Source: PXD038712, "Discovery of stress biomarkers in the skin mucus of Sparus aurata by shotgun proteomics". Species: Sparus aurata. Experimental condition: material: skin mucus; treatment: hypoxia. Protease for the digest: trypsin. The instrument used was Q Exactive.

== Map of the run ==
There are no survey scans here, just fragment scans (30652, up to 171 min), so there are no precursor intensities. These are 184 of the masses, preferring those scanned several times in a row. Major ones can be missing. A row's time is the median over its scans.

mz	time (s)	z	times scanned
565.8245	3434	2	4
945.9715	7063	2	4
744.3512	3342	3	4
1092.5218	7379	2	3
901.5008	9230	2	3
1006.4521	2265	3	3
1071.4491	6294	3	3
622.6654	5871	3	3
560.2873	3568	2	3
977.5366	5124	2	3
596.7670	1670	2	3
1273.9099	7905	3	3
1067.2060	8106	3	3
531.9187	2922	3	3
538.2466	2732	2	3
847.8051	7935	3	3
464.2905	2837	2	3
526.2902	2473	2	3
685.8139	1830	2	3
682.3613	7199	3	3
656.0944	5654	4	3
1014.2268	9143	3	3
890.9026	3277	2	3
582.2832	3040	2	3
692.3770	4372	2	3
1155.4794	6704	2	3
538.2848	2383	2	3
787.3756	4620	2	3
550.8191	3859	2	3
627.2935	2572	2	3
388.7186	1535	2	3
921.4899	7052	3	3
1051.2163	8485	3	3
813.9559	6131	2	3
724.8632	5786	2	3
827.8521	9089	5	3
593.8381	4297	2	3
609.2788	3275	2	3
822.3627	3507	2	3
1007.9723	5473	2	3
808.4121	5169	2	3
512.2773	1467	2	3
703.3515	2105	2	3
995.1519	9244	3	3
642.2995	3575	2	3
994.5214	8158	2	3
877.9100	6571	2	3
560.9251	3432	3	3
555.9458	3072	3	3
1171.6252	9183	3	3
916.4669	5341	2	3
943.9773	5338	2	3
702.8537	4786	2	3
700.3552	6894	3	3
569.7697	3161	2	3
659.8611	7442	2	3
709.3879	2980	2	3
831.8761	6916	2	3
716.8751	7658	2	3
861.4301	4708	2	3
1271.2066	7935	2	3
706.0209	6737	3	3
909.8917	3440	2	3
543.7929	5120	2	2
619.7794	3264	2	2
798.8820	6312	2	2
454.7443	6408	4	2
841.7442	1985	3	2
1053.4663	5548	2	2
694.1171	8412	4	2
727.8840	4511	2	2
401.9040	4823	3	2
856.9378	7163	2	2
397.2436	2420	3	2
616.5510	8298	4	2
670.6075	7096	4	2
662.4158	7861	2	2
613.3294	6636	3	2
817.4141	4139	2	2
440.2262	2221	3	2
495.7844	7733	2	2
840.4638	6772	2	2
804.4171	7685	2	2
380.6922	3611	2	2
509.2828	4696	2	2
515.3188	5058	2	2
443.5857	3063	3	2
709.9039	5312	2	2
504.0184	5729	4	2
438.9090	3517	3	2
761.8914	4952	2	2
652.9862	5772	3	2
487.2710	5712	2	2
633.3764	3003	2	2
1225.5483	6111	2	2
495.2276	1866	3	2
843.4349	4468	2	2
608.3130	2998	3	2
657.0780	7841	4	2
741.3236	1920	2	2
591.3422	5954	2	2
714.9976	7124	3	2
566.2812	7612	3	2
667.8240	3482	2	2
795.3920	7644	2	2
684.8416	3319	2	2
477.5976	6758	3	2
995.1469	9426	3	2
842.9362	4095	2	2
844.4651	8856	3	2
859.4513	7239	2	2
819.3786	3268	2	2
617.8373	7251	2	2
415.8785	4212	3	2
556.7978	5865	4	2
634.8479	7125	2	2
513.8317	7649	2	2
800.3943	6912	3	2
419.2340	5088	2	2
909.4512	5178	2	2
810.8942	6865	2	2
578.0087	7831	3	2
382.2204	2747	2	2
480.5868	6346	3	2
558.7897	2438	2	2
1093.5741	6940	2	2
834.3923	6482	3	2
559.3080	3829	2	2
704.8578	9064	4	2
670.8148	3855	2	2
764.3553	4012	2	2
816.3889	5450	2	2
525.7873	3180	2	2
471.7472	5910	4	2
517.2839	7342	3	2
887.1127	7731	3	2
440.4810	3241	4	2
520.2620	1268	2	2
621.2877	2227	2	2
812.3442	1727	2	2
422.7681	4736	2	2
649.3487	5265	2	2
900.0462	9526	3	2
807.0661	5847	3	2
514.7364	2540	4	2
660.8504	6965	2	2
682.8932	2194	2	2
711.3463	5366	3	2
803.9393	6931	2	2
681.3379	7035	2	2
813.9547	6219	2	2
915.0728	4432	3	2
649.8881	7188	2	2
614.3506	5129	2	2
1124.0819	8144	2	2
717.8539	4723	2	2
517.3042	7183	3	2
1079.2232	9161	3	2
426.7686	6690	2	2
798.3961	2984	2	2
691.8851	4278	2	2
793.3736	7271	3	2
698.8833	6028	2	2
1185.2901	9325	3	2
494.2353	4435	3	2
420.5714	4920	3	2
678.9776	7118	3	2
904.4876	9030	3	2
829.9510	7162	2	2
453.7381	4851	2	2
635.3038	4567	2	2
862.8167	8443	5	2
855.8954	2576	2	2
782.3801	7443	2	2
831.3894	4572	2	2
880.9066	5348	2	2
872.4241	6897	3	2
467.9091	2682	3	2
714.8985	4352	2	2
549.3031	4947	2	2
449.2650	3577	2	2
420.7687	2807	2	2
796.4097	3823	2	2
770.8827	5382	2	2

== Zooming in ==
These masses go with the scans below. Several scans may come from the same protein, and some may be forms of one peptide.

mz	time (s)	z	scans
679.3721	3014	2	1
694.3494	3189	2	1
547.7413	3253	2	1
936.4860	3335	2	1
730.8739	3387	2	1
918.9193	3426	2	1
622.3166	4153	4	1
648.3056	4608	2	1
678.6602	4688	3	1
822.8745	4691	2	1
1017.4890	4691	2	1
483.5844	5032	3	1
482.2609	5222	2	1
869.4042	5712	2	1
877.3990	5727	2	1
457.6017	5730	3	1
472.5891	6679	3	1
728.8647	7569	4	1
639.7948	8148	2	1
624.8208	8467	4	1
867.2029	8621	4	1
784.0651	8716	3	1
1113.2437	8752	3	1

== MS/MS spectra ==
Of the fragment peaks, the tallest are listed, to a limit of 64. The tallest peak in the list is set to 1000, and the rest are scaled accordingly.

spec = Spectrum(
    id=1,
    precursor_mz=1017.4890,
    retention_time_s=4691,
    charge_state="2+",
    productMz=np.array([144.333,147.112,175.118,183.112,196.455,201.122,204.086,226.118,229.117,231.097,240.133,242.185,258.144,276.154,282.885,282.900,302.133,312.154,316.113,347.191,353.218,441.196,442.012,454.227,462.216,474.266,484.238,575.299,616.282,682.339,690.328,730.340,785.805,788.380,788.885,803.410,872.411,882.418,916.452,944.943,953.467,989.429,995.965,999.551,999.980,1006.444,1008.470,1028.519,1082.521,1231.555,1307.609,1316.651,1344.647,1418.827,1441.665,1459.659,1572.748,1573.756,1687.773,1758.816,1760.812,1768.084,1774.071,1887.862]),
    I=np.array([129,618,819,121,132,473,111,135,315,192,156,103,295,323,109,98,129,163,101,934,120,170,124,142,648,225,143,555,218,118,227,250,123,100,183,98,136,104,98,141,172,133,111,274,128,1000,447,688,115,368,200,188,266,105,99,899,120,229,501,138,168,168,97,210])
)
Fragment matches:
m/z 147.112: y1+
m/z 201.122: a2+
m/z 226.118: internal PQ
m/z 229.117: b2+
m/z 231.097: internal TE
m/z 258.144: y2-H2O+
m/z 276.154: y2+
m/z 312.154: b3-H2O+
m/z 316.113: internal DAE
m/z 347.191: y3+
m/z 441.196: b4-H2O+
m/z 454.227: internal DPQL
m/z 462.216: y4+
m/z 575.299: y5+
m/z 616.282: b10++
m/z 682.339: internal PQLDID
m/z 690.328: y6+
m/z 730.340: b12++
m/z 788.380: y13++
m/z 788.885: y13++ M+1
m/z 803.410: y7+
m/z 1006.444: b8+
m/z 1008.470: precursor-H2O++
m/z 1028.519: y9+
m/z 1231.555: b10+
m/z 1316.651: a11+
m/z 1344.647: b11+
m/z 1441.665: b12-H2O+
m/z 1459.659: b12+
m/z 1572.748: b13+
m/z 1687.773: b14+
m/z 1758.816: b15+
m/z 1887.862: b16+
Call: EVTEFERDPQLDIDAEK
Confidence in the match: 99%
From: Envoplakin a (evpla, A0A671YGU6)

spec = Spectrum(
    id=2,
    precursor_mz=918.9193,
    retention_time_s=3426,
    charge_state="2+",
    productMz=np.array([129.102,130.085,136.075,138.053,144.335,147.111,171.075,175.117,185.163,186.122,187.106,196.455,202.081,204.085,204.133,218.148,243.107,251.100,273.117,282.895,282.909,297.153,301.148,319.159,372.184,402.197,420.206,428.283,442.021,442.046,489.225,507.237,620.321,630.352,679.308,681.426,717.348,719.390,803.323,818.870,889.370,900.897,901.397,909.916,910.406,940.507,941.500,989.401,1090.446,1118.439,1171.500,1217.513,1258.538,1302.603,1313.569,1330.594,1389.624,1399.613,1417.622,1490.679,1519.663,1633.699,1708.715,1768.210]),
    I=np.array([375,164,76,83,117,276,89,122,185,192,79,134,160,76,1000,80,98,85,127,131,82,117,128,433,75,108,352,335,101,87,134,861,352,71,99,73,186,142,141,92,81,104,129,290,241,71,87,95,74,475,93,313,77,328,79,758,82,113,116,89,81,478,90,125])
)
Fragment matches:
m/z 129.102: y1-H2O+
m/z 130.085: y1-NH3+
m/z 147.111: y1+
m/z 186.122: y2-H2O+
m/z 187.106: y2-NH3+
m/z 202.081: b2+
m/z 204.133: y2+
m/z 301.148: y3-H2O+
m/z 319.159: y3+
m/z 402.197: y4-H2O+
m/z 420.206: y4+
m/z 489.225: y5-H2O+
m/z 507.237: y5+
m/z 620.321: y6+
m/z 717.348: y12++
m/z 719.390: y7+
m/z 803.323: b7+
m/z 909.916: precursor-H2O++
m/z 910.406: precursor-NH3++
m/z 989.401: b8+
m/z 1090.446: a9+
m/z 1118.439: b9+
m/z 1217.513: b10+
m/z 1302.603: a11+
m/z 1313.569: b11-NH3+
m/z 1330.594: b11+
m/z 1389.624: a12+
m/z 1399.613: b12-H2O+
m/z 1417.622: b12+
m/z 1633.699: b14+
Call: SNSDNERWEVISTDGK
Confidence in the match: 99%
From: Envoplakin a (evpla, A0A671YGU6)

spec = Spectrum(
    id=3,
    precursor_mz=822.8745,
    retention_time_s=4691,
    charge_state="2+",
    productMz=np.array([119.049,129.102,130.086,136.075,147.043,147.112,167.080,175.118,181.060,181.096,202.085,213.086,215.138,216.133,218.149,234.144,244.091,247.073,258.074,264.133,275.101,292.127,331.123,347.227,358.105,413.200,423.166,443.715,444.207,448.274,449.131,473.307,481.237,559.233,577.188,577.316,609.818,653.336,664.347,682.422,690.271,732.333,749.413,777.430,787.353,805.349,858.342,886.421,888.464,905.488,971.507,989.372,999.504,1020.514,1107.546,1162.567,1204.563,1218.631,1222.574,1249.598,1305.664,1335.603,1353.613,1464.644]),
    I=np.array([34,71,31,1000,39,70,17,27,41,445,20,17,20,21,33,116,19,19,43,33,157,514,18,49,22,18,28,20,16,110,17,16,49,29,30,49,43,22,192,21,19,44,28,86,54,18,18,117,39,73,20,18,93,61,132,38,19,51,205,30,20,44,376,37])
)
Fragment matches:
m/z 129.102: y1-H2O+
m/z 130.086: y1-NH3+
m/z 136.075: immonium Y
m/z 147.112: y1+
m/z 215.138: internal TL
m/z 216.133: y2-H2O+
m/z 234.144: y2+
m/z 244.091: internal DQ
m/z 247.073: internal MD
m/z 264.133: a2+
m/z 275.101: b2-NH3+
m/z 292.127: b2+
m/z 331.123: internal SDQ
m/z 347.227: y3+
m/z 423.166: b3+
m/z 444.207: internal SDQL
m/z 448.274: y4+
m/z 449.131: internal MDSD
m/z 577.316: y5+
m/z 664.347: y6+
m/z 732.333: y13-H2O++
m/z 777.430: y7+
m/z 888.464: y8-NH3+
m/z 905.488: y8+
m/z 1020.514: y9+
m/z 1107.546: y10+
m/z 1204.563: y11-H2O+
m/z 1222.574: y11+
m/z 1335.603: y12-H2O+
m/z 1353.613: y12+
m/z 1464.644: y13-NH3+
Call: YQMDSDQLSETLSK
Confidence in the match: 99%
From: Envoplakin a (evpla, A0A671YGU6)
Likely co-fragmented peptide: TSRPESEVIYSPDEKFEVGVAK [z=3] - y2+ 218.149, y5+ 473.307, y7+ 749.413, b7+ 787.353, b8+ 886.421, b9+ 999.504, b10+ 1162.567, y11+ 1218.631, b11+ 1249.598, y12+ 1305.664

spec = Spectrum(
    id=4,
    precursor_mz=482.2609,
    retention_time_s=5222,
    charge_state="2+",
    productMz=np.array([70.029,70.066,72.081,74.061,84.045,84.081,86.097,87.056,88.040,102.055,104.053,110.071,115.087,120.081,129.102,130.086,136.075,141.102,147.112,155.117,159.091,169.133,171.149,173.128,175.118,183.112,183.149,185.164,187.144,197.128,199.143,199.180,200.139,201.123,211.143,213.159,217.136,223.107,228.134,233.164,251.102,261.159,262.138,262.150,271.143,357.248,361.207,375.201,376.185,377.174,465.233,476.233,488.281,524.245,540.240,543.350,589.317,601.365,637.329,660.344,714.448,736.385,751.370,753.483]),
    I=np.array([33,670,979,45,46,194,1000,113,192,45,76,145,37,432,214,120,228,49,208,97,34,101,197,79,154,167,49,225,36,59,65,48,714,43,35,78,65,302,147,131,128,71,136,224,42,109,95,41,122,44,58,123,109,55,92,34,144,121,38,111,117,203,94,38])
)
Fragment matches:
m/z 72.081: immonium V
m/z 84.081: immonium K-NH3
m/z 86.097: immonium L/I
m/z 87.056: a1+
m/z 88.040: immonium D
m/z 120.081: immonium F
m/z 129.102: y1-H2O+
m/z 130.086: y1-NH3+
m/z 147.112: y1+
m/z 200.139: a2+
m/z 228.134: b2+
m/z 233.164: internal LF-CO
m/z 261.159: internal LF
m/z 262.138: y2+
m/z 361.207: y3+
m/z 375.201: b3+
m/z 376.185: internal FLD
m/z 476.233: y4+
m/z 488.281: b4+
m/z 589.317: y5+
m/z 736.385: y6+
Call: NLFLDVDK
Confidence in the match: 99%
From: Envoplakin a (evpla, A0A671YGU6)

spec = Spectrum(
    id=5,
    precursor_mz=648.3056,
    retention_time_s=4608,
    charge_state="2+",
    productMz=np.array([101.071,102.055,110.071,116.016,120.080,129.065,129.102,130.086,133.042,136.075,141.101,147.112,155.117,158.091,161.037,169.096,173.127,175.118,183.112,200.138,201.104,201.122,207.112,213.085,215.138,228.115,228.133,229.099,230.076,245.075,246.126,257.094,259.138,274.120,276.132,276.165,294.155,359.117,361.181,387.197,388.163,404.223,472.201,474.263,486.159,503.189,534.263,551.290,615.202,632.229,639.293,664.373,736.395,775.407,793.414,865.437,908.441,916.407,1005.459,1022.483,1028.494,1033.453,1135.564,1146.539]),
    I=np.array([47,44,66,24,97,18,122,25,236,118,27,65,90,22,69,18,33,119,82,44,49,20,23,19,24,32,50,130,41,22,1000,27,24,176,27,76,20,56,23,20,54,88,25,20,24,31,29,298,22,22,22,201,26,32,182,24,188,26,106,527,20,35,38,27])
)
Fragment matches:
m/z 101.071: immonium Q
m/z 102.055: immonium E
m/z 120.080: immonium F
m/z 133.042: a1+
m/z 158.091: y1-NH3+
m/z 175.118: y1+
m/z 200.138: internal LN-CO
m/z 228.133: internal LN
m/z 230.076: internal ND
m/z 245.075: internal DE
m/z 246.126: a2+
m/z 259.138: y2-NH3+
m/z 274.120: b2+
m/z 276.132: internal FQ
m/z 276.165: y2+
m/z 359.117: internal NDE
m/z 387.197: y3-NH3+
m/z 388.163: b3+
m/z 404.223: y3+
m/z 472.201: internal LNDE
m/z 486.159: b4-NH3+
m/z 503.189: b4+
m/z 534.263: y4-NH3+
m/z 551.290: y4+
m/z 615.202: b5-NH3+
m/z 632.229: b5+
m/z 639.293: precursor-H2O++
m/z 664.373: y5+
m/z 775.407: y6-H2O+
m/z 793.414: y6+
m/z 908.441: y7+
m/z 1005.459: y8-NH3+
m/z 1022.483: y8+
m/z 1135.564: y9+
Call: C[+57.0215]LNDEIFQTR
Confidence in the match: 99%
From: Envoplakin a (evpla, A0A671YGU6)

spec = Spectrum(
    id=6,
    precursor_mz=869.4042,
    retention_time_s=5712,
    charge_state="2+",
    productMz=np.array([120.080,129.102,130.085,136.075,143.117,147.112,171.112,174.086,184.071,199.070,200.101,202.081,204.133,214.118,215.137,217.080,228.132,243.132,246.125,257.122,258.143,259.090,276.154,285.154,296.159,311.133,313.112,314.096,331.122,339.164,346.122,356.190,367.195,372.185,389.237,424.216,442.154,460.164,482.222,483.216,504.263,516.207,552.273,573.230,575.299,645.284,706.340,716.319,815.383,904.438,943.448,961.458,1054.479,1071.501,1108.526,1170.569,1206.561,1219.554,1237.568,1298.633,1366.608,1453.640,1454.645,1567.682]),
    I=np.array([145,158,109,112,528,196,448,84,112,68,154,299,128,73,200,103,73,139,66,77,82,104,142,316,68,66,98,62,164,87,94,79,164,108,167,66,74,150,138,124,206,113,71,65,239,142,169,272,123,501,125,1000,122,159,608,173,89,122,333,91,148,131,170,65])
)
Fragment matches:
m/z 120.080: immonium F
m/z 129.102: y1-H2O+
m/z 130.085: y1-NH3+
m/z 143.117: a2+
m/z 147.112: y1+
m/z 171.112: b2+
m/z 174.086: internal NS-CO
m/z 184.071: internal NS-H2O
m/z 199.070: internal SE-H2O
m/z 202.081: internal NS
m/z 214.118: internal VN
m/z 215.137: internal LE-CO
m/z 217.080: internal SE
m/z 243.132: internal LE
m/z 258.143: y2-H2O+
m/z 259.090: internal EE
m/z 276.154: y2+
m/z 285.154: b3+
m/z 313.112: internal NSE-H2O
m/z 331.122: internal NSE
m/z 346.122: internal SEE
m/z 372.185: b4+
m/z 389.237: y3+
m/z 460.164: internal NSEE
m/z 483.216: b5-H2O+
m/z 504.263: y4+
m/z 516.207: internal PTMAD
m/z 575.299: y5+
m/z 706.340: y6+
m/z 904.438: y8+
m/z 943.448: y9-H2O+
m/z 961.458: y9+
m/z 1108.526: y10+
m/z 1219.554: y11-H2O+
m/z 1237.568: y11+
m/z 1366.608: y12+
m/z 1453.640: y13+
m/z 1454.645: y13+ M+1
m/z 1567.682: y14+
Call: AVNSEEFGPTMADLEK
Confidence in the match: 99%
From: Envoplakin a (evpla, A0A671YGU6)

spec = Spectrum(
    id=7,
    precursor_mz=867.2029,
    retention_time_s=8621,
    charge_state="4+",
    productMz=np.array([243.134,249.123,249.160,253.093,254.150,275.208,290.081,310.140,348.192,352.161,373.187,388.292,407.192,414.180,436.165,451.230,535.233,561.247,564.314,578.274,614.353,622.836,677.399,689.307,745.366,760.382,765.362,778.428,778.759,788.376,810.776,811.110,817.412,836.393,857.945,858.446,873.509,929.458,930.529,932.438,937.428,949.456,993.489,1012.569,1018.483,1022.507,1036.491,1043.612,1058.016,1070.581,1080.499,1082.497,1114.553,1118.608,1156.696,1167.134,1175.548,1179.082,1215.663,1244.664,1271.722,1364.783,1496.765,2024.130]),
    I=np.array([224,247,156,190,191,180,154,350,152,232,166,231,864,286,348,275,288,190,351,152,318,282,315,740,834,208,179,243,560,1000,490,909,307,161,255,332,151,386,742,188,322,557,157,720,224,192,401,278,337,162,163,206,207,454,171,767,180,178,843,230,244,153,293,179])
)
Fragment matches:
m/z 249.123: b2+
m/z 254.150: internal PGV
m/z 275.208: y2+
m/z 310.140: internal PPD
m/z 388.292: y3+
m/z 407.192: internal PPPD
m/z 414.180: internal PGVC[+57.0215]
m/z 436.165: internal C[+57.0215]FQ
m/z 535.233: internal VC[+57.0215]FQ
m/z 561.247: internal PGVC[+57.0215]F
m/z 689.307: internal PGVC[+57.0215]FQ
m/z 778.428: y22+++
m/z 778.759: y22+++ M+1
m/z 810.776: y23+++
m/z 811.110: y23+++ M+1
m/z 873.509: y8+
m/z 930.529: y9+
m/z 937.428: b8+
m/z 1012.569: y19++
m/z 1018.483: b9-H2O+
m/z 1036.491: b9+
m/z 1043.612: y10+
m/z 1118.608: y21++
m/z 1156.696: y11+
m/z 1167.134: y22++
m/z 1215.663: y23++
m/z 1271.722: y12+
m/z 2024.130: y19+
Call: TFPGVC[+57.0215]FQVPPPDPEAIDKVDLLGGELADIKK
Confidence in the match: 90%
From: Envoplakin a (evpla, A0A671YGU6)

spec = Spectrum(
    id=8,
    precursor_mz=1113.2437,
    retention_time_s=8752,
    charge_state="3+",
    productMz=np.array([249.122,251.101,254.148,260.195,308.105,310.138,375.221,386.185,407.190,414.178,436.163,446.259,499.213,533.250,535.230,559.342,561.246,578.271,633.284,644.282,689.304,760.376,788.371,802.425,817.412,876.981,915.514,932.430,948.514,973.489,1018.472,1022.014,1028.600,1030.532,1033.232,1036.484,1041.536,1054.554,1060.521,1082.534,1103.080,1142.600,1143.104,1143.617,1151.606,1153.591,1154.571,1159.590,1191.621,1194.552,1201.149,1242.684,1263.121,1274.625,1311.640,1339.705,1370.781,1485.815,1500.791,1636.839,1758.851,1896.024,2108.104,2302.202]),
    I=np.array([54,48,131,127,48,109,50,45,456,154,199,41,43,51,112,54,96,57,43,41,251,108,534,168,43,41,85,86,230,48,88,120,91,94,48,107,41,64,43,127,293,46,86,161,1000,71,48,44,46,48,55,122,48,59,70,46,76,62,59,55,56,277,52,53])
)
Relative to scan 7, this peptide measures about 128.07 Da lighter. Shared peaks include scan 7's b2+ and b9+. Moved by the same mass, divided by the ion's charge: scan 7's y11+ to 1028.600 (y10+ here), y19+ to 1896.024 (y18+ here), y19++ to 948.514 (y18++ here), y21++ to 1054.554 (y20++ here), y22++ to 1103.080 (y21++ here).
Fragment matches:
m/z 249.122: b2+
m/z 254.148: internal PGV
m/z 260.195: y2+
m/z 308.105: internal C[+57.0215]F
m/z 310.138: internal PPD
m/z 375.221: y3+
m/z 407.190: internal PPPD
m/z 414.178: internal PGVC[+57.0215]
m/z 436.163: internal C[+57.0215]FQ
m/z 446.259: y4+
m/z 535.230: internal VC[+57.0215]FQ
m/z 559.342: y5+
m/z 561.246: internal PGVC[+57.0215]F
m/z 633.284: internal PPPDPE
m/z 644.282: b6-H2O+
m/z 689.304: internal PGVC[+57.0215]FQ
m/z 802.425: y8+
m/z 915.514: y9+
m/z 948.514: y18++
m/z 1018.472: b9-H2O+
m/z 1028.600: y10+
m/z 1030.532: y29+++
m/z 1036.484: b9+
m/z 1054.554: y20++
m/z 1103.080: y21++
m/z 1142.600: y22-H2O++
m/z 1143.104: y22-H2O++ M+1
m/z 1143.617: y11+
m/z 1151.606: y22++
m/z 1201.149: y23++
m/z 1242.684: y12+
m/z 1370.781: y13+
m/z 1485.815: y14+
m/z 1896.024: y18+
m/z 2108.104: y20+
m/z 2302.202: y22+
Call: TFPGVC[+57.0215]FQVPPPDPEAIDKVDLLGGELADIK
Confidence in the match: 99%
From: Envoplakin a (evpla, A0A671YGU6)

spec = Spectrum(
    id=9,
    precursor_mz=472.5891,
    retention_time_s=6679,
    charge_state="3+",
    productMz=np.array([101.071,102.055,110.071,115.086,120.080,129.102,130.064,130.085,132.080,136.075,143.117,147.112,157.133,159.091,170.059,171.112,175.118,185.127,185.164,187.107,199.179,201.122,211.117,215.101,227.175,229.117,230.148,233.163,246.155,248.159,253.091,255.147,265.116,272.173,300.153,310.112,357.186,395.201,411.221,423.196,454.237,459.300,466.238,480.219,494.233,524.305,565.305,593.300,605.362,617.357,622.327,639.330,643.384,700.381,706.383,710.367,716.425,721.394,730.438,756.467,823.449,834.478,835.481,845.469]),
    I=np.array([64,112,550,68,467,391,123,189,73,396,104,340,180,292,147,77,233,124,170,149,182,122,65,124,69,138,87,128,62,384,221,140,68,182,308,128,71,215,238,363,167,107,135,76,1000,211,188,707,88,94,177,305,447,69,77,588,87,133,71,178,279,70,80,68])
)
Fragment matches:
m/z 110.071: immonium H
m/z 129.102: y1-H2O+
m/z 130.085: y1-NH3+
m/z 136.075: immonium Y
m/z 143.117: internal GI-CO
m/z 147.112: y1+
m/z 157.133: internal IA-CO
m/z 171.112: internal GI
m/z 185.127: internal IA
m/z 201.122: internal DL-CO
m/z 229.117: internal DL
m/z 230.148: y2-H2O+
m/z 248.159: y2+
m/z 253.091: b2+
m/z 265.116: internal YT
m/z 300.153: internal LAD
m/z 310.112: b3+
m/z 395.201: a4+
m/z 411.221: y3+
m/z 423.196: b4+
m/z 466.238: a5+
m/z 494.233: b5+
m/z 524.305: y4+
m/z 565.305: a6+
m/z 593.300: b6+
m/z 639.330: y5+
m/z 706.383: b7+
m/z 710.367: y6+
m/z 823.449: y7+
Call: HDGIAVLADLYTK
Confidence in the match: 99%
From: Envoplakin a (evpla, A0A671YGU6)
Likely co-fragmented peptide: AREPPALDVVIFDGVRK [z=4] - b3+ 357.186, b4+ 454.237, y4+ 459.300, b6+ 622.327, y6+ 721.394, y7+ 834.478

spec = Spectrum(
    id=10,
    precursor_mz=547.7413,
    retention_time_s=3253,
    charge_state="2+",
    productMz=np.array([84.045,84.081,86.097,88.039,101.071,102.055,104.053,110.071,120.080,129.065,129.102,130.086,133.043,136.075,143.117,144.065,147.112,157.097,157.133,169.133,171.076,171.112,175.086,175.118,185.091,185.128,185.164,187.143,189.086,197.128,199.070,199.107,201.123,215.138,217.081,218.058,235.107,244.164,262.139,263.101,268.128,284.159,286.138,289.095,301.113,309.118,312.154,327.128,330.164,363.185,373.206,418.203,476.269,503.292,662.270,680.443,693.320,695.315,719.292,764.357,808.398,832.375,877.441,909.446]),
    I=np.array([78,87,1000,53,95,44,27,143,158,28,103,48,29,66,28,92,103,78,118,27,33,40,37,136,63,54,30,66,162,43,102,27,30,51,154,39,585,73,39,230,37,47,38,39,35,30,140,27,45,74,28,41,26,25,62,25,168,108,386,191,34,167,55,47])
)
Fragment matches:
m/z 84.045: immonium E-H2O
m/z 86.097: immonium L/I
m/z 88.039: a1+
m/z 101.071: immonium Q
m/z 102.055: immonium E
m/z 120.080: immonium F
m/z 143.117: internal LG-CO
m/z 171.112: internal LG
m/z 175.118: y1+
m/z 235.107: a2+
m/z 263.101: b2+
m/z 286.138: internal LGD
m/z 418.203: y3+
m/z 662.270: y5+
m/z 719.292: y6+
m/z 832.375: y7+
Call: DFLGDEQDR
Confidence in the match: 99%
From: Envoplakin a (evpla, A0A671YGU6)
Likely co-fragmented peptide: DTLAGC[+57.0215]LTDK [z=2] - y1+ 147.112, b2+ 217.081, y2+ 262.139, b3+ 330.164, y3+ 363.185, y4+ 476.269, y6+ 693.320, y7+ 764.357, y8+ 877.441

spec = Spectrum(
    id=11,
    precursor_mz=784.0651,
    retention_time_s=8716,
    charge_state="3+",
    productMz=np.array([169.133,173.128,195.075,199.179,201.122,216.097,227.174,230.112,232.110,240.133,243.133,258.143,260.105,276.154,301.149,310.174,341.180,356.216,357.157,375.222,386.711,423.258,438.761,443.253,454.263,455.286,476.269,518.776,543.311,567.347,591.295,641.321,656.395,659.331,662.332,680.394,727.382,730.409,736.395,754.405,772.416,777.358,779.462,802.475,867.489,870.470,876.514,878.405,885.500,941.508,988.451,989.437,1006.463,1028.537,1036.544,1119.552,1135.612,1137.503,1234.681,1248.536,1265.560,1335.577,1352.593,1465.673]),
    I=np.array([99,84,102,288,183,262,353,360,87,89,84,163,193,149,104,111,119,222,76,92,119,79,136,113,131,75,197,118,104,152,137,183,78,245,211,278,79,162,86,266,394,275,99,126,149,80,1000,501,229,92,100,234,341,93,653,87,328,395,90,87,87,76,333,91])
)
Fragment matches:
m/z 173.128: internal SL-CO
m/z 199.179: internal LL-CO
m/z 201.122: internal SL
m/z 216.097: internal SQ
m/z 227.174: internal LL
m/z 230.112: b2+
m/z 232.110: internal QM-CO
m/z 258.143: y2-H2O+
m/z 260.105: internal QM
m/z 276.154: y2+
m/z 301.149: b3+
m/z 375.222: y3+
m/z 476.269: y4+
m/z 591.295: y5+
m/z 641.321: b7-H2O+
m/z 659.331: b7+
m/z 662.332: y6+
m/z 754.405: b8-H2O+
m/z 772.416: b8+
m/z 777.358: y7+
m/z 867.489: b9-H2O+
m/z 878.405: y8+
m/z 885.500: b9+
m/z 988.451: y9-H2O+
m/z 989.437: y9-NH3+
m/z 1006.463: y9+
m/z 1137.503: y10+
m/z 1248.536: y11-NH3+
m/z 1265.560: y11+
m/z 1335.577: y12-NH3+
m/z 1352.593: y12+
m/z 1465.673: y13+
Call: TQASSLALLISQMQTDADTVEK
Confidence in the match: 99%
From: Envoplakin a (evpla, A0A671YGU6)

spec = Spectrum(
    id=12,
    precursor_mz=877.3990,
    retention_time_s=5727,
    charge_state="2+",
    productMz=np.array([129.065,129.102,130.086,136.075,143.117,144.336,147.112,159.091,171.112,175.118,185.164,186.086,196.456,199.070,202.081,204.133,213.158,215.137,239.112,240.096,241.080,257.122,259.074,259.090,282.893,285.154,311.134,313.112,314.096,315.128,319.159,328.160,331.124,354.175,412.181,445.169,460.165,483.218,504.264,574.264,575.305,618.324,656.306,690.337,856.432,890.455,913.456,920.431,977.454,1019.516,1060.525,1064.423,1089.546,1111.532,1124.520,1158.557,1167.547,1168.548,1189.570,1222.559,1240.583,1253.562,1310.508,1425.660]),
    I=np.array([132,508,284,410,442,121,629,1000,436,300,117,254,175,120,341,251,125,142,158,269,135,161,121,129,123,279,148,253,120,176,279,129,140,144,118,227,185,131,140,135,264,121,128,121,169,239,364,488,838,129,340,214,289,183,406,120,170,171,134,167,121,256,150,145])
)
Against scan 6, this peptide measures about 15.99 Da heavier. The peaks in common include that scan's b2+, b3+, y1+, y4+ and y5+. Moved by the same mass: scan 6's y8+ to 920.431, y9+ to 977.454, y10+ to 1124.520, y11+ to 1253.562.
Fragment matches:
m/z 129.102: y1-H2O+
m/z 130.086: y1-NH3+
m/z 143.117: a2+
m/z 147.112: y1+
m/z 171.112: b2+
m/z 285.154: b3+
m/z 313.112: internal NSE-H2O
m/z 331.124: internal NSE
m/z 354.175: b4-H2O+
m/z 460.165: internal NSEE
m/z 483.218: b5-H2O+
m/z 504.264: y4+
m/z 575.305: y5+
m/z 856.432: y8-CH4SO+
m/z 913.456: y9-CH4SO+
m/z 920.431: y8+
m/z 977.454: y9+
m/z 1060.525: y10-CH4SO+
m/z 1124.520: y10+
m/z 1189.570: y11-CH4SO+
m/z 1253.562: y11+
Call: AVNSEEFGPTM[+15.9949]ADLEK
Confidence in the match: 99%
From: Envoplakin a (evpla, A0A671YGU6)

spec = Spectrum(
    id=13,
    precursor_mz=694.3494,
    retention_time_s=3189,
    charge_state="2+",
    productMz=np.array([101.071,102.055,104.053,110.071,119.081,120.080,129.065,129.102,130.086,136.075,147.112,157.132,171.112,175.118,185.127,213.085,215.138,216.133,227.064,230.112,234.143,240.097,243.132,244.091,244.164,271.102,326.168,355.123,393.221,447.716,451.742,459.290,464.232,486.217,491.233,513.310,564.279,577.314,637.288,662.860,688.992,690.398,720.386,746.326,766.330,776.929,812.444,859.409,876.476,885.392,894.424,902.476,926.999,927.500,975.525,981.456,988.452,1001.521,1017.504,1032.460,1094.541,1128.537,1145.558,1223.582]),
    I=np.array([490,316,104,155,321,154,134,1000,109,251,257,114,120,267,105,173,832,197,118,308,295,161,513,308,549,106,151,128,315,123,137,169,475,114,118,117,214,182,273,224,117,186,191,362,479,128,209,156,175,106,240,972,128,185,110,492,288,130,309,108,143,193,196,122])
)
Fragment matches:
m/z 101.071: immonium Q
m/z 102.055: immonium E
m/z 129.102: y1-H2O+
m/z 130.086: y1-NH3+
m/z 147.112: y1+
m/z 215.138: a2+
m/z 216.133: y2-H2O+
m/z 234.143: y2+
m/z 243.132: b2+
m/z 326.168: internal PDL
m/z 451.742: y8++
m/z 464.232: y4+
m/z 486.217: b4+
m/z 564.279: y10-H2O++
m/z 577.314: y5+
m/z 690.398: y6+
m/z 902.476: y8+
m/z 1017.504: y9+
m/z 1128.537: y10-NH3+
m/z 1145.558: y10+
Call: IEQDPDLITESK
Confidence in the match: 99%
From: Envoplakin a (evpla, A0A671YGU6)

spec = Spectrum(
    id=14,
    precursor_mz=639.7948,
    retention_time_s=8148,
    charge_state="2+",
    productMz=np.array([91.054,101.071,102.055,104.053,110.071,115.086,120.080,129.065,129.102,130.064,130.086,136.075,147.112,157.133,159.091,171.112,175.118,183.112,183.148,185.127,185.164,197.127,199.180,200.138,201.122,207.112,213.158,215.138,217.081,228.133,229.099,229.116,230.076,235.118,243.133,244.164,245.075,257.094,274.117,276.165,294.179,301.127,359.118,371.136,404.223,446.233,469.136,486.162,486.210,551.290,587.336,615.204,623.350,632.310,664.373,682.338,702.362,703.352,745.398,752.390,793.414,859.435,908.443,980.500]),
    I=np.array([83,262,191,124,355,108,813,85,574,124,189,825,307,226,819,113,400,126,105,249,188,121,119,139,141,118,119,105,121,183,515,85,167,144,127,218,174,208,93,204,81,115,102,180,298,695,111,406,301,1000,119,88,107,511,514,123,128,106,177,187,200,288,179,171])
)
Against scan 5, the neutral mass is about 17.02 Da lighter. The peaks in common include scan 5's y1+, y2+, y3+, y4+, y5+, y6+ and y7+. Moved by the same mass: scan 5's b2+ to 257.094, b3+ to 371.136, b4+ to 486.162, b5+ to 615.204.
Fragment matches:
m/z 101.071: immonium Q
m/z 102.055: immonium E
m/z 120.080: immonium F
m/z 175.118: y1+
m/z 229.099: a2+
m/z 257.094: b2+
m/z 276.165: y2+
m/z 359.118: internal NDE
m/z 371.136: b3+
m/z 404.223: y3+
m/z 469.136: b4-NH3+
m/z 486.162: b4+
m/z 551.290: y4+
m/z 615.204: b5+
m/z 664.373: y5+
m/z 793.414: y6+
m/z 908.443: y7+
Call: C[+39.9949]LNDEIFQTR
Confidence in the match: 75%
From: Envoplakin a (evpla, A0A671YGU6), if the peptide is right

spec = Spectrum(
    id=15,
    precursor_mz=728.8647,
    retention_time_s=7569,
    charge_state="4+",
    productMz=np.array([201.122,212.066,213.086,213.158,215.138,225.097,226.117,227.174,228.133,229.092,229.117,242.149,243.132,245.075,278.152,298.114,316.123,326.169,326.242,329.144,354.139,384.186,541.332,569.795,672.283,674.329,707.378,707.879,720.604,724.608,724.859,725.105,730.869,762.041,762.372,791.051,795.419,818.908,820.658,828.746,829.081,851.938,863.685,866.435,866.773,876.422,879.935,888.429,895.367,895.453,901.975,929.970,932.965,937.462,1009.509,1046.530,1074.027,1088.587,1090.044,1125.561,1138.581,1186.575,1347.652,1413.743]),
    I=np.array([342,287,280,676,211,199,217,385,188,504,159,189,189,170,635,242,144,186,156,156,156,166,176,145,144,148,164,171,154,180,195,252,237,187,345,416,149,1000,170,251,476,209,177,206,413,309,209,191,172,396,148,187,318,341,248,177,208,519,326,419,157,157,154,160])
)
Fragment matches:
m/z 212.066: b2-NH3+
m/z 229.092: b2+
m/z 278.152: y2+
m/z 298.114: b3-H2O+
m/z 316.123: b3+
m/z 354.139: internal SHE
m/z 674.329: y11++
m/z 724.608: precursor-NH3++++
m/z 724.859: precursor-NH3++++ M+1
m/z 725.105: precursor-NH3++++ M+2
m/z 730.869: y12++
m/z 762.041: y19+++
m/z 762.372: y19+++ M+1
m/z 791.051: y20+++
m/z 828.746: y21+++
m/z 829.081: y21+++ M+1
m/z 851.938: y14++
m/z 866.435: y22+++
m/z 866.773: y22+++ M+1
m/z 895.453: y23+++
m/z 1009.509: y17++
m/z 1074.027: y18++
m/z 1347.652: y11+
Call: NNSLLSHESEVNKLQEEGDRLIEMK
Confidence in the match: 90%
From: Envoplakin a (evpla, A0A671YGU6)

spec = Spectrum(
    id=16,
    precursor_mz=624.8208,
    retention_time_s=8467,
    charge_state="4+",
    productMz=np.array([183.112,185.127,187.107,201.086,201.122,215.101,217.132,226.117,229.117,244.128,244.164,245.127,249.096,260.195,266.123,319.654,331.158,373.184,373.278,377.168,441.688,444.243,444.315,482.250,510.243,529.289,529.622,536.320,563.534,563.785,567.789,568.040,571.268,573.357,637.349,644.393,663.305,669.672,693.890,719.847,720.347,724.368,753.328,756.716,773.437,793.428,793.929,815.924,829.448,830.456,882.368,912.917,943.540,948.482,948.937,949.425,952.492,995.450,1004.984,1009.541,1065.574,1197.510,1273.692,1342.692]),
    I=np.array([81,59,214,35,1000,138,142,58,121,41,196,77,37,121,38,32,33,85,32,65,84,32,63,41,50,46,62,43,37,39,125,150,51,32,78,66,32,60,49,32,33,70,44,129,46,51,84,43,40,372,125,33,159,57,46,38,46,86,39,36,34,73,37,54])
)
Fragment matches:
m/z 185.127: internal AL
m/z 201.086: internal EA
m/z 201.122: a2+
m/z 217.132: internal PF-CO
m/z 229.117: b2+
m/z 244.128: internal DK
m/z 245.127: internal PF
m/z 260.195: y2+
m/z 266.123: internal QH
m/z 331.158: internal SDK
m/z 373.184: internal PFQ
m/z 373.278: y3+
m/z 444.243: internal ISDK
m/z 444.315: y4+
m/z 510.243: internal PFQH
m/z 536.320: y10++
m/z 567.789: y20++++
m/z 568.040: y20++++ M+1
m/z 573.357: y5+
m/z 637.349: y12++
m/z 644.393: y6+
m/z 693.890: y13++
m/z 720.347: b6-H2O+
m/z 724.368: y19+++
m/z 753.328: internal PFQHQD
m/z 756.716: y20+++
m/z 773.437: y7+
m/z 815.924: y15++
m/z 830.456: y8+
m/z 943.540: y9+
m/z 948.482: y17++
m/z 1273.692: y12+
Call: DLPFQHQDEISDKLGEAEALLK
Confidence in the match: 99%
From: Envoplakin a (evpla, A0A671YGU6)

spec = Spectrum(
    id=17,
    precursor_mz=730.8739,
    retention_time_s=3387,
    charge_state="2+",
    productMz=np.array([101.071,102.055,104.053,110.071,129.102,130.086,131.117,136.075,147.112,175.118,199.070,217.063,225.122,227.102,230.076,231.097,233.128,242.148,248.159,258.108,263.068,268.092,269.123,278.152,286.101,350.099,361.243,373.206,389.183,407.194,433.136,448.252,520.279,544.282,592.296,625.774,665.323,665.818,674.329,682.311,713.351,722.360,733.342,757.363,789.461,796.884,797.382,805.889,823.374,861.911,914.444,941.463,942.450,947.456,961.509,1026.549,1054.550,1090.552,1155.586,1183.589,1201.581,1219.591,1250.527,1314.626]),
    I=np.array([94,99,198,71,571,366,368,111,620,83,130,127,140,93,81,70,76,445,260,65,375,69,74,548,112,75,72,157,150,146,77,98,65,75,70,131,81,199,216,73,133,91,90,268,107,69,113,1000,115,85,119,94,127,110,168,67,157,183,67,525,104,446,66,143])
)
Fragment matches:
m/z 101.071: immonium Q
m/z 102.055: immonium E
m/z 104.053: immonium M
m/z 129.102: y1-H2O+
m/z 130.086: y1-NH3+
m/z 147.112: y1+
m/z 225.122: b2-NH3+
m/z 242.148: b2+
m/z 258.108: internal QE
m/z 278.152: y2+
m/z 389.183: y3-H2O+
m/z 407.194: y3+
m/z 520.279: y4+
m/z 592.296: b10++
m/z 665.323: y11-H2O++
m/z 665.818: y11-NH3++
m/z 674.329: y11++
m/z 722.360: precursor-NH3++
m/z 789.461: y6+
m/z 941.463: b8+
m/z 961.509: y8+
m/z 1026.549: a9+
m/z 1054.550: b9+
m/z 1090.552: y9+
m/z 1183.589: b10+
m/z 1201.581: y10-H2O+
m/z 1219.591: y10+
m/z 1314.626: b11+
Call: LQEEGDRLIEMK
Confidence in the match: 99%
From: Envoplakin a (evpla, A0A671YGU6)

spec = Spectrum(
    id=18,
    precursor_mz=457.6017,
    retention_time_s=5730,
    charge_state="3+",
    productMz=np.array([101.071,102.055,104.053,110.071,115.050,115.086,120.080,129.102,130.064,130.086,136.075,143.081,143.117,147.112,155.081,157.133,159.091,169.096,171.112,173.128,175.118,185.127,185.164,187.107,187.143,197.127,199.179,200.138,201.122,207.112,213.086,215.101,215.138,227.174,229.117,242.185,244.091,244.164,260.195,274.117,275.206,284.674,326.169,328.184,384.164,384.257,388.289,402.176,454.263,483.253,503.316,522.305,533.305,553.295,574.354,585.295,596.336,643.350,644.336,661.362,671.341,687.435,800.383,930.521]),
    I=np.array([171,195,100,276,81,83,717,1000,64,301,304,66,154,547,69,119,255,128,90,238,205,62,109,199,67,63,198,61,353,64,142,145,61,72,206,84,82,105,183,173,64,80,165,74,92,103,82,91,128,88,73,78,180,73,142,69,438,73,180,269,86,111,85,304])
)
Against scan 7, this peptide measures about 2095.00 Da lighter. Recurring here: scan 7's y2+, y3+ and y9+.
Fragment matches:
m/z 102.055: immonium E
m/z 129.102: y1-H2O+
m/z 130.086: y1-NH3+
m/z 147.112: y1+
m/z 187.107: a2+
m/z 215.101: b2+
m/z 275.206: y2+
m/z 328.184: b3+
m/z 388.289: y3+
m/z 503.316: y4+
m/z 522.305: y10++
m/z 574.354: y5+
m/z 687.435: y6+
m/z 930.521: y9+
Call: VDLLGGELADIKK
Confidence in the match: 99%
From: Envoplakin a (evpla, A0A671YGU6)

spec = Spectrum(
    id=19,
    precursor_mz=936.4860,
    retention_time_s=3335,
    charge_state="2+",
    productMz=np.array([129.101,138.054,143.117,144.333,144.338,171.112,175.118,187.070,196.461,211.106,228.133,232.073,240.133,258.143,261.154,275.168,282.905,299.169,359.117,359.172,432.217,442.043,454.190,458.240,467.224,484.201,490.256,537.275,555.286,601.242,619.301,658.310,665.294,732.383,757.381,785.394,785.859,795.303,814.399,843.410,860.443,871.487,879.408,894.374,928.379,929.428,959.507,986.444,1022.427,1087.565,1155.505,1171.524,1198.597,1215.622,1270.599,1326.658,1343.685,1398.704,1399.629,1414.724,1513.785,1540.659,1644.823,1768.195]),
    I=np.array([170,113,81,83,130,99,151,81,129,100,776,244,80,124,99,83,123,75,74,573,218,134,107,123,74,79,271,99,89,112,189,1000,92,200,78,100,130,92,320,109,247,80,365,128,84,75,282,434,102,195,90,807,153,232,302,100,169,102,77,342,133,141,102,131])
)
Fragment matches:
m/z 129.101: y1-H2O+
m/z 143.117: internal VA-CO
m/z 171.112: internal VA
m/z 211.106: b2-NH3+
m/z 228.133: b2+
m/z 258.143: y2-NH3+
m/z 275.168: y2+
m/z 299.169: internal VAQ
m/z 359.172: b3+
m/z 458.240: b4+
m/z 490.256: y4+
m/z 619.301: y5+
m/z 732.383: y6+
m/z 785.394: b7+
m/z 814.399: y14-NH3++
m/z 843.410: y7-NH3+
m/z 860.443: y7+
m/z 959.507: y8+
m/z 1087.565: y9+
m/z 1198.597: y10-NH3+
m/z 1215.622: y10+
m/z 1326.658: y11-NH3+
m/z 1343.685: y11+
m/z 1414.724: y12+
m/z 1513.785: y13+
m/z 1644.823: y14+
Call: VQMVAQQQVQLESQQK
Confidence in the match: 99%
From: Envoplakin a (evpla, A0A671YGU6)

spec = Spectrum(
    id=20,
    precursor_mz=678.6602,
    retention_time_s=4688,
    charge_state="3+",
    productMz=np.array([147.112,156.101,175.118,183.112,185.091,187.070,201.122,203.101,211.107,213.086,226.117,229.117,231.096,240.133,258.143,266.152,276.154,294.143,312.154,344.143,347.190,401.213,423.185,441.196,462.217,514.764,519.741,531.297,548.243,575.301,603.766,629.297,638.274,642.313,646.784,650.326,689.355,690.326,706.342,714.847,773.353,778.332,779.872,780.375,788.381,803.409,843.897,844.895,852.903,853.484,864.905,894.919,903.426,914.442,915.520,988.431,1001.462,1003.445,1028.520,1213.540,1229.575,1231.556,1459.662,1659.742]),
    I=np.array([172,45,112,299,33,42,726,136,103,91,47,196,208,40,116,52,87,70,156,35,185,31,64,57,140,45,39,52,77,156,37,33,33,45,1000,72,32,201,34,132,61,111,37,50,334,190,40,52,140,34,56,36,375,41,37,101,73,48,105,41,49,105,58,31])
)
The same neutral mass as scan 1, at another charge and at about the same time. The peaks in common include that scan's y2+, y3+, y4+, y5+, y6+, y7+, y9+ and y13++.
Fragment matches:
m/z 147.112: y1+
m/z 185.091: internal DP-CO
m/z 187.070: internal DA
m/z 201.122: a2+
m/z 203.101: internal TE-CO
m/z 211.107: b2-H2O+
m/z 213.086: internal DP
m/z 226.117: internal PQ
m/z 229.117: b2+
m/z 231.096: internal TE
m/z 258.143: y2-H2O+
m/z 276.154: y2+
m/z 312.154: b3-H2O+
m/z 344.143: internal DID
m/z 347.190: y3+
m/z 441.196: b4-H2O+
m/z 462.217: y4+
m/z 514.764: y9++
m/z 548.243: internal FERD
m/z 575.301: y5+
m/z 650.326: y11++
m/z 690.326: y6+
m/z 714.847: y12++
m/z 779.872: y13-NH3++
m/z 780.375: y13-NH3++ M+1
m/z 788.381: y13++
m/z 803.409: y7+
m/z 843.897: y14-H2O++
m/z 852.903: y14++
m/z 894.919: y15-NH3++
m/z 903.426: y15++
m/z 914.442: y8-NH3+
m/z 988.431: b8-H2O+
m/z 1028.520: y9+
m/z 1213.540: b10-H2O+
m/z 1231.556: b10+
m/z 1459.662: b12+
Call: EVTEFERDPQLDIDAEK
Confidence in the match: 99%
From: Envoplakin a (evpla, A0A671YGU6)

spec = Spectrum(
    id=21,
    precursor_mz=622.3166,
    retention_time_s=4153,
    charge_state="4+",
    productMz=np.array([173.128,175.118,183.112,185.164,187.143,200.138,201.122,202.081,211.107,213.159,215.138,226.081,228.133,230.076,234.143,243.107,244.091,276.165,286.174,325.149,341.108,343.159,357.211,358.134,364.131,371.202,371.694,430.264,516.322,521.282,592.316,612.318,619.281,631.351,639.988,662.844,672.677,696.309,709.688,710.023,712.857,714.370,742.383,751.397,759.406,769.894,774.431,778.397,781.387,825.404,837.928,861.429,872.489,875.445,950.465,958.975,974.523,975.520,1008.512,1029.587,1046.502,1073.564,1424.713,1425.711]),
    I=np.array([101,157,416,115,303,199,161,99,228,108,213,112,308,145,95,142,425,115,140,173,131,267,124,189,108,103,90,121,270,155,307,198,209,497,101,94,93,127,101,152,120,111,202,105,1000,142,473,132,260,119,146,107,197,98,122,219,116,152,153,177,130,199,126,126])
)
Fragment matches:
m/z 173.128: internal SL-CO
m/z 183.112: internal SL-H2O
m/z 200.138: a2+
m/z 201.122: internal SL
m/z 202.081: internal NS
m/z 211.107: b2-NH3+
m/z 228.133: b2+
m/z 230.076: internal ND
m/z 243.107: internal NQ
m/z 244.091: internal DQ
m/z 325.149: b3-H2O+
m/z 343.159: b3+
m/z 358.134: internal NDQ
m/z 371.202: y6-H2O++
m/z 371.694: y6-NH3++
m/z 516.322: y4+
m/z 631.351: y5+
m/z 672.677: y17+++
m/z 712.857: y12++
m/z 742.383: y6-NH3+
m/z 759.406: y6+
m/z 781.387: y13++
m/z 837.928: y14++
m/z 872.489: y7+
m/z 950.465: y16-NH3++
m/z 958.975: y16++
m/z 1008.512: y17++
m/z 1073.564: y9+
m/z 1424.713: y12+
m/z 1425.711: y12+ M+1
Call: LNDQVNQLHSTYNSLQDNVRK
Confidence in the match: 99%
From: Envoplakin a (evpla, A0A671YGU6)

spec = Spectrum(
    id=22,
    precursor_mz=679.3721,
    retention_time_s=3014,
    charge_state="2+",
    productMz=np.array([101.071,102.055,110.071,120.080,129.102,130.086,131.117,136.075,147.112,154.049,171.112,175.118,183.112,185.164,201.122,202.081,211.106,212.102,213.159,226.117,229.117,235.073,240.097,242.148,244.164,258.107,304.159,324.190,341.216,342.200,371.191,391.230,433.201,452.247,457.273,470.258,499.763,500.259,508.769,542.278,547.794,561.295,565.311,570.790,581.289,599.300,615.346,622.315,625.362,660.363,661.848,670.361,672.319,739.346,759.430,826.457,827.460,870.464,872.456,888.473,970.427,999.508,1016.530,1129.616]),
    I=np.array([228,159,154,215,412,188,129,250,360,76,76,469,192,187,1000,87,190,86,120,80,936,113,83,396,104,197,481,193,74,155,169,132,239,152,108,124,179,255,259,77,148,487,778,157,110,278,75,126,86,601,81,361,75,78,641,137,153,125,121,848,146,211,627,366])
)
Fragment matches:
m/z 101.071: immonium Q
m/z 102.055: a1+
m/z 175.118: y1+
m/z 185.164: internal VL-CO
m/z 201.122: a2+
m/z 211.106: b2-H2O+
m/z 213.159: internal VL
m/z 229.117: b2+
m/z 240.097: internal QE-H2O
m/z 242.148: internal LQ
m/z 258.107: internal QE
m/z 304.159: y2+
m/z 324.190: b3-H2O+
m/z 341.216: internal VLQ
m/z 342.200: b3+
m/z 371.191: internal LQE
m/z 433.201: y3+
m/z 452.247: b4-H2O+
m/z 470.258: b4+
m/z 499.763: y8-H2O++
m/z 500.259: y8-NH3++
m/z 508.769: y8++
m/z 561.295: y4+
m/z 565.311: y9++
m/z 581.289: b5-H2O+
m/z 599.300: b5+
m/z 660.363: y5+
m/z 670.361: precursor-H2O++
m/z 759.430: y6+
m/z 870.464: y7-H2O+
m/z 888.473: y7+
m/z 999.508: y8-NH3+
m/z 1016.530: y8+
m/z 1129.616: y9+
Call: EVLQEVVKEER
Confidence in the match: 99%
From: Envoplakin a (evpla, A0A671YGU6)

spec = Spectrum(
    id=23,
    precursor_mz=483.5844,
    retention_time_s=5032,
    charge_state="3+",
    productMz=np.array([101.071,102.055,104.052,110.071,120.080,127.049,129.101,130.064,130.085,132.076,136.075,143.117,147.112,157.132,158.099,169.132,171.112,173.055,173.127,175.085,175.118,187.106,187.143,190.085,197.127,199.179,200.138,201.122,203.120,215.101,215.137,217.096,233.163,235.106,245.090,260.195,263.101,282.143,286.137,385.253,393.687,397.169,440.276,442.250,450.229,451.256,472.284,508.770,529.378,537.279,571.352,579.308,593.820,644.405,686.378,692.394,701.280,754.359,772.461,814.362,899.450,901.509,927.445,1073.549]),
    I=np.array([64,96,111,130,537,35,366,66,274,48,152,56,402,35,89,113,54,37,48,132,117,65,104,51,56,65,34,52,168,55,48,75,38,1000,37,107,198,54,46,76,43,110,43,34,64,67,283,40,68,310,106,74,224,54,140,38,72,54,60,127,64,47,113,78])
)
Relative to scan 10, this peptide measures about 354.26 Da heavier. The peaks in common include scan 10's b2+. Moved by the same mass: that scan's y1+ to 529.378 (y4+ here), y3+ to 772.461 (y6+ here), y6+ to 1073.549 (y9+ here).
Fragment matches:
m/z 101.071: immonium Q
m/z 102.055: immonium E
m/z 120.080: immonium F
m/z 129.101: y1-H2O+
m/z 130.085: y1-NH3+
m/z 143.117: internal LG-CO
m/z 147.112: y1+
m/z 171.112: internal LG
m/z 173.055: internal GD
m/z 187.143: y3++
m/z 235.106: a2+
m/z 245.090: b2-H2O+
m/z 260.195: y2+
m/z 263.101: b2+
m/z 286.137: internal LGD
m/z 442.250: y7-H2O++
m/z 451.256: y7++
m/z 508.770: y8++
m/z 529.378: y4+
m/z 537.279: y9++
m/z 593.820: y10++
m/z 644.405: y5+
m/z 772.461: y6+
m/z 901.509: y7+
m/z 1073.549: y9+
Call: DFLGDEQDRIIK
Confidence in the match: 99%
From: Envoplakin a (evpla, A0A671YGU6)

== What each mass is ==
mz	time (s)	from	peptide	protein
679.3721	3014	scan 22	EVLQEVVKEER	evpla
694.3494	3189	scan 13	IEQDPDLITESK	evpla
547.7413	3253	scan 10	DFLGDEQDR	evpla
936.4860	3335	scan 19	VQMVAQQQVQLESQQK	evpla
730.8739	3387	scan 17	LQEEGDRLIEMK	evpla
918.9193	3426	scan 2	SNSDNERWEVISTDGK	evpla
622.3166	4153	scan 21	LNDQVNQLHSTYNSLQDNVRK	evpla
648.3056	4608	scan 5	C[+57.0215]LNDEIFQTR	evpla
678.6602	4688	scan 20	EVTEFERDPQLDIDAEK	evpla
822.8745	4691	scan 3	YQMDSDQLSETLSK	evpla
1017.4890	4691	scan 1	EVTEFERDPQLDIDAEK	evpla
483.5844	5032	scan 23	DFLGDEQDRIIK	evpla
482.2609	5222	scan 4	NLFLDVDK	evpla
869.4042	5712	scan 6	AVNSEEFGPTMADLEK	evpla
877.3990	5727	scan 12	AVNSEEFGPTM[+15.9949]ADLEK	evpla
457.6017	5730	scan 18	VDLLGGELADIKK	evpla
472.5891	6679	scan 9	HDGIAVLADLYTK	evpla
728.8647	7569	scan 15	NNSLLSHESEVNKLQEEGDRLIEMK	evpla
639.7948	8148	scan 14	C[+39.9949]LNDEIFQTR (uncertain)	evpla, if the peptide is right
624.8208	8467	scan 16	DLPFQHQDEISDKLGEAEALLK	evpla
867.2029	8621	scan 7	TFPGVC[+57.0215]FQVPPPDPEAIDKVDLLGGELADIKK	evpla
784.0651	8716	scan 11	TQASSLALLISQMQTDADTVEK	evpla
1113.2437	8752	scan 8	TFPGVC[+57.0215]FQVPPPDPEAIDKVDLLGGELADIK	evpla

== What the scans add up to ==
- Scans 1, 2, 3, 4, 5, 6, 7, 8, 9, 10, 11, 12, 13, 15, 16, 17, 18, 19, 20, 21, 22 and 23: 20 peptides of Envoplakin a (evpla, A0A671YGU6). These scans cover residues 19-40, 59-88, 146-161, 227-238, 260-284, 325-338, 423-438, 441-472, 593-605, 867-882, 991-1007, 1081-1090, 1115-1126, 1225-1235 and 1246-1266 of its 1991 residues. Scan 14 may belong here too.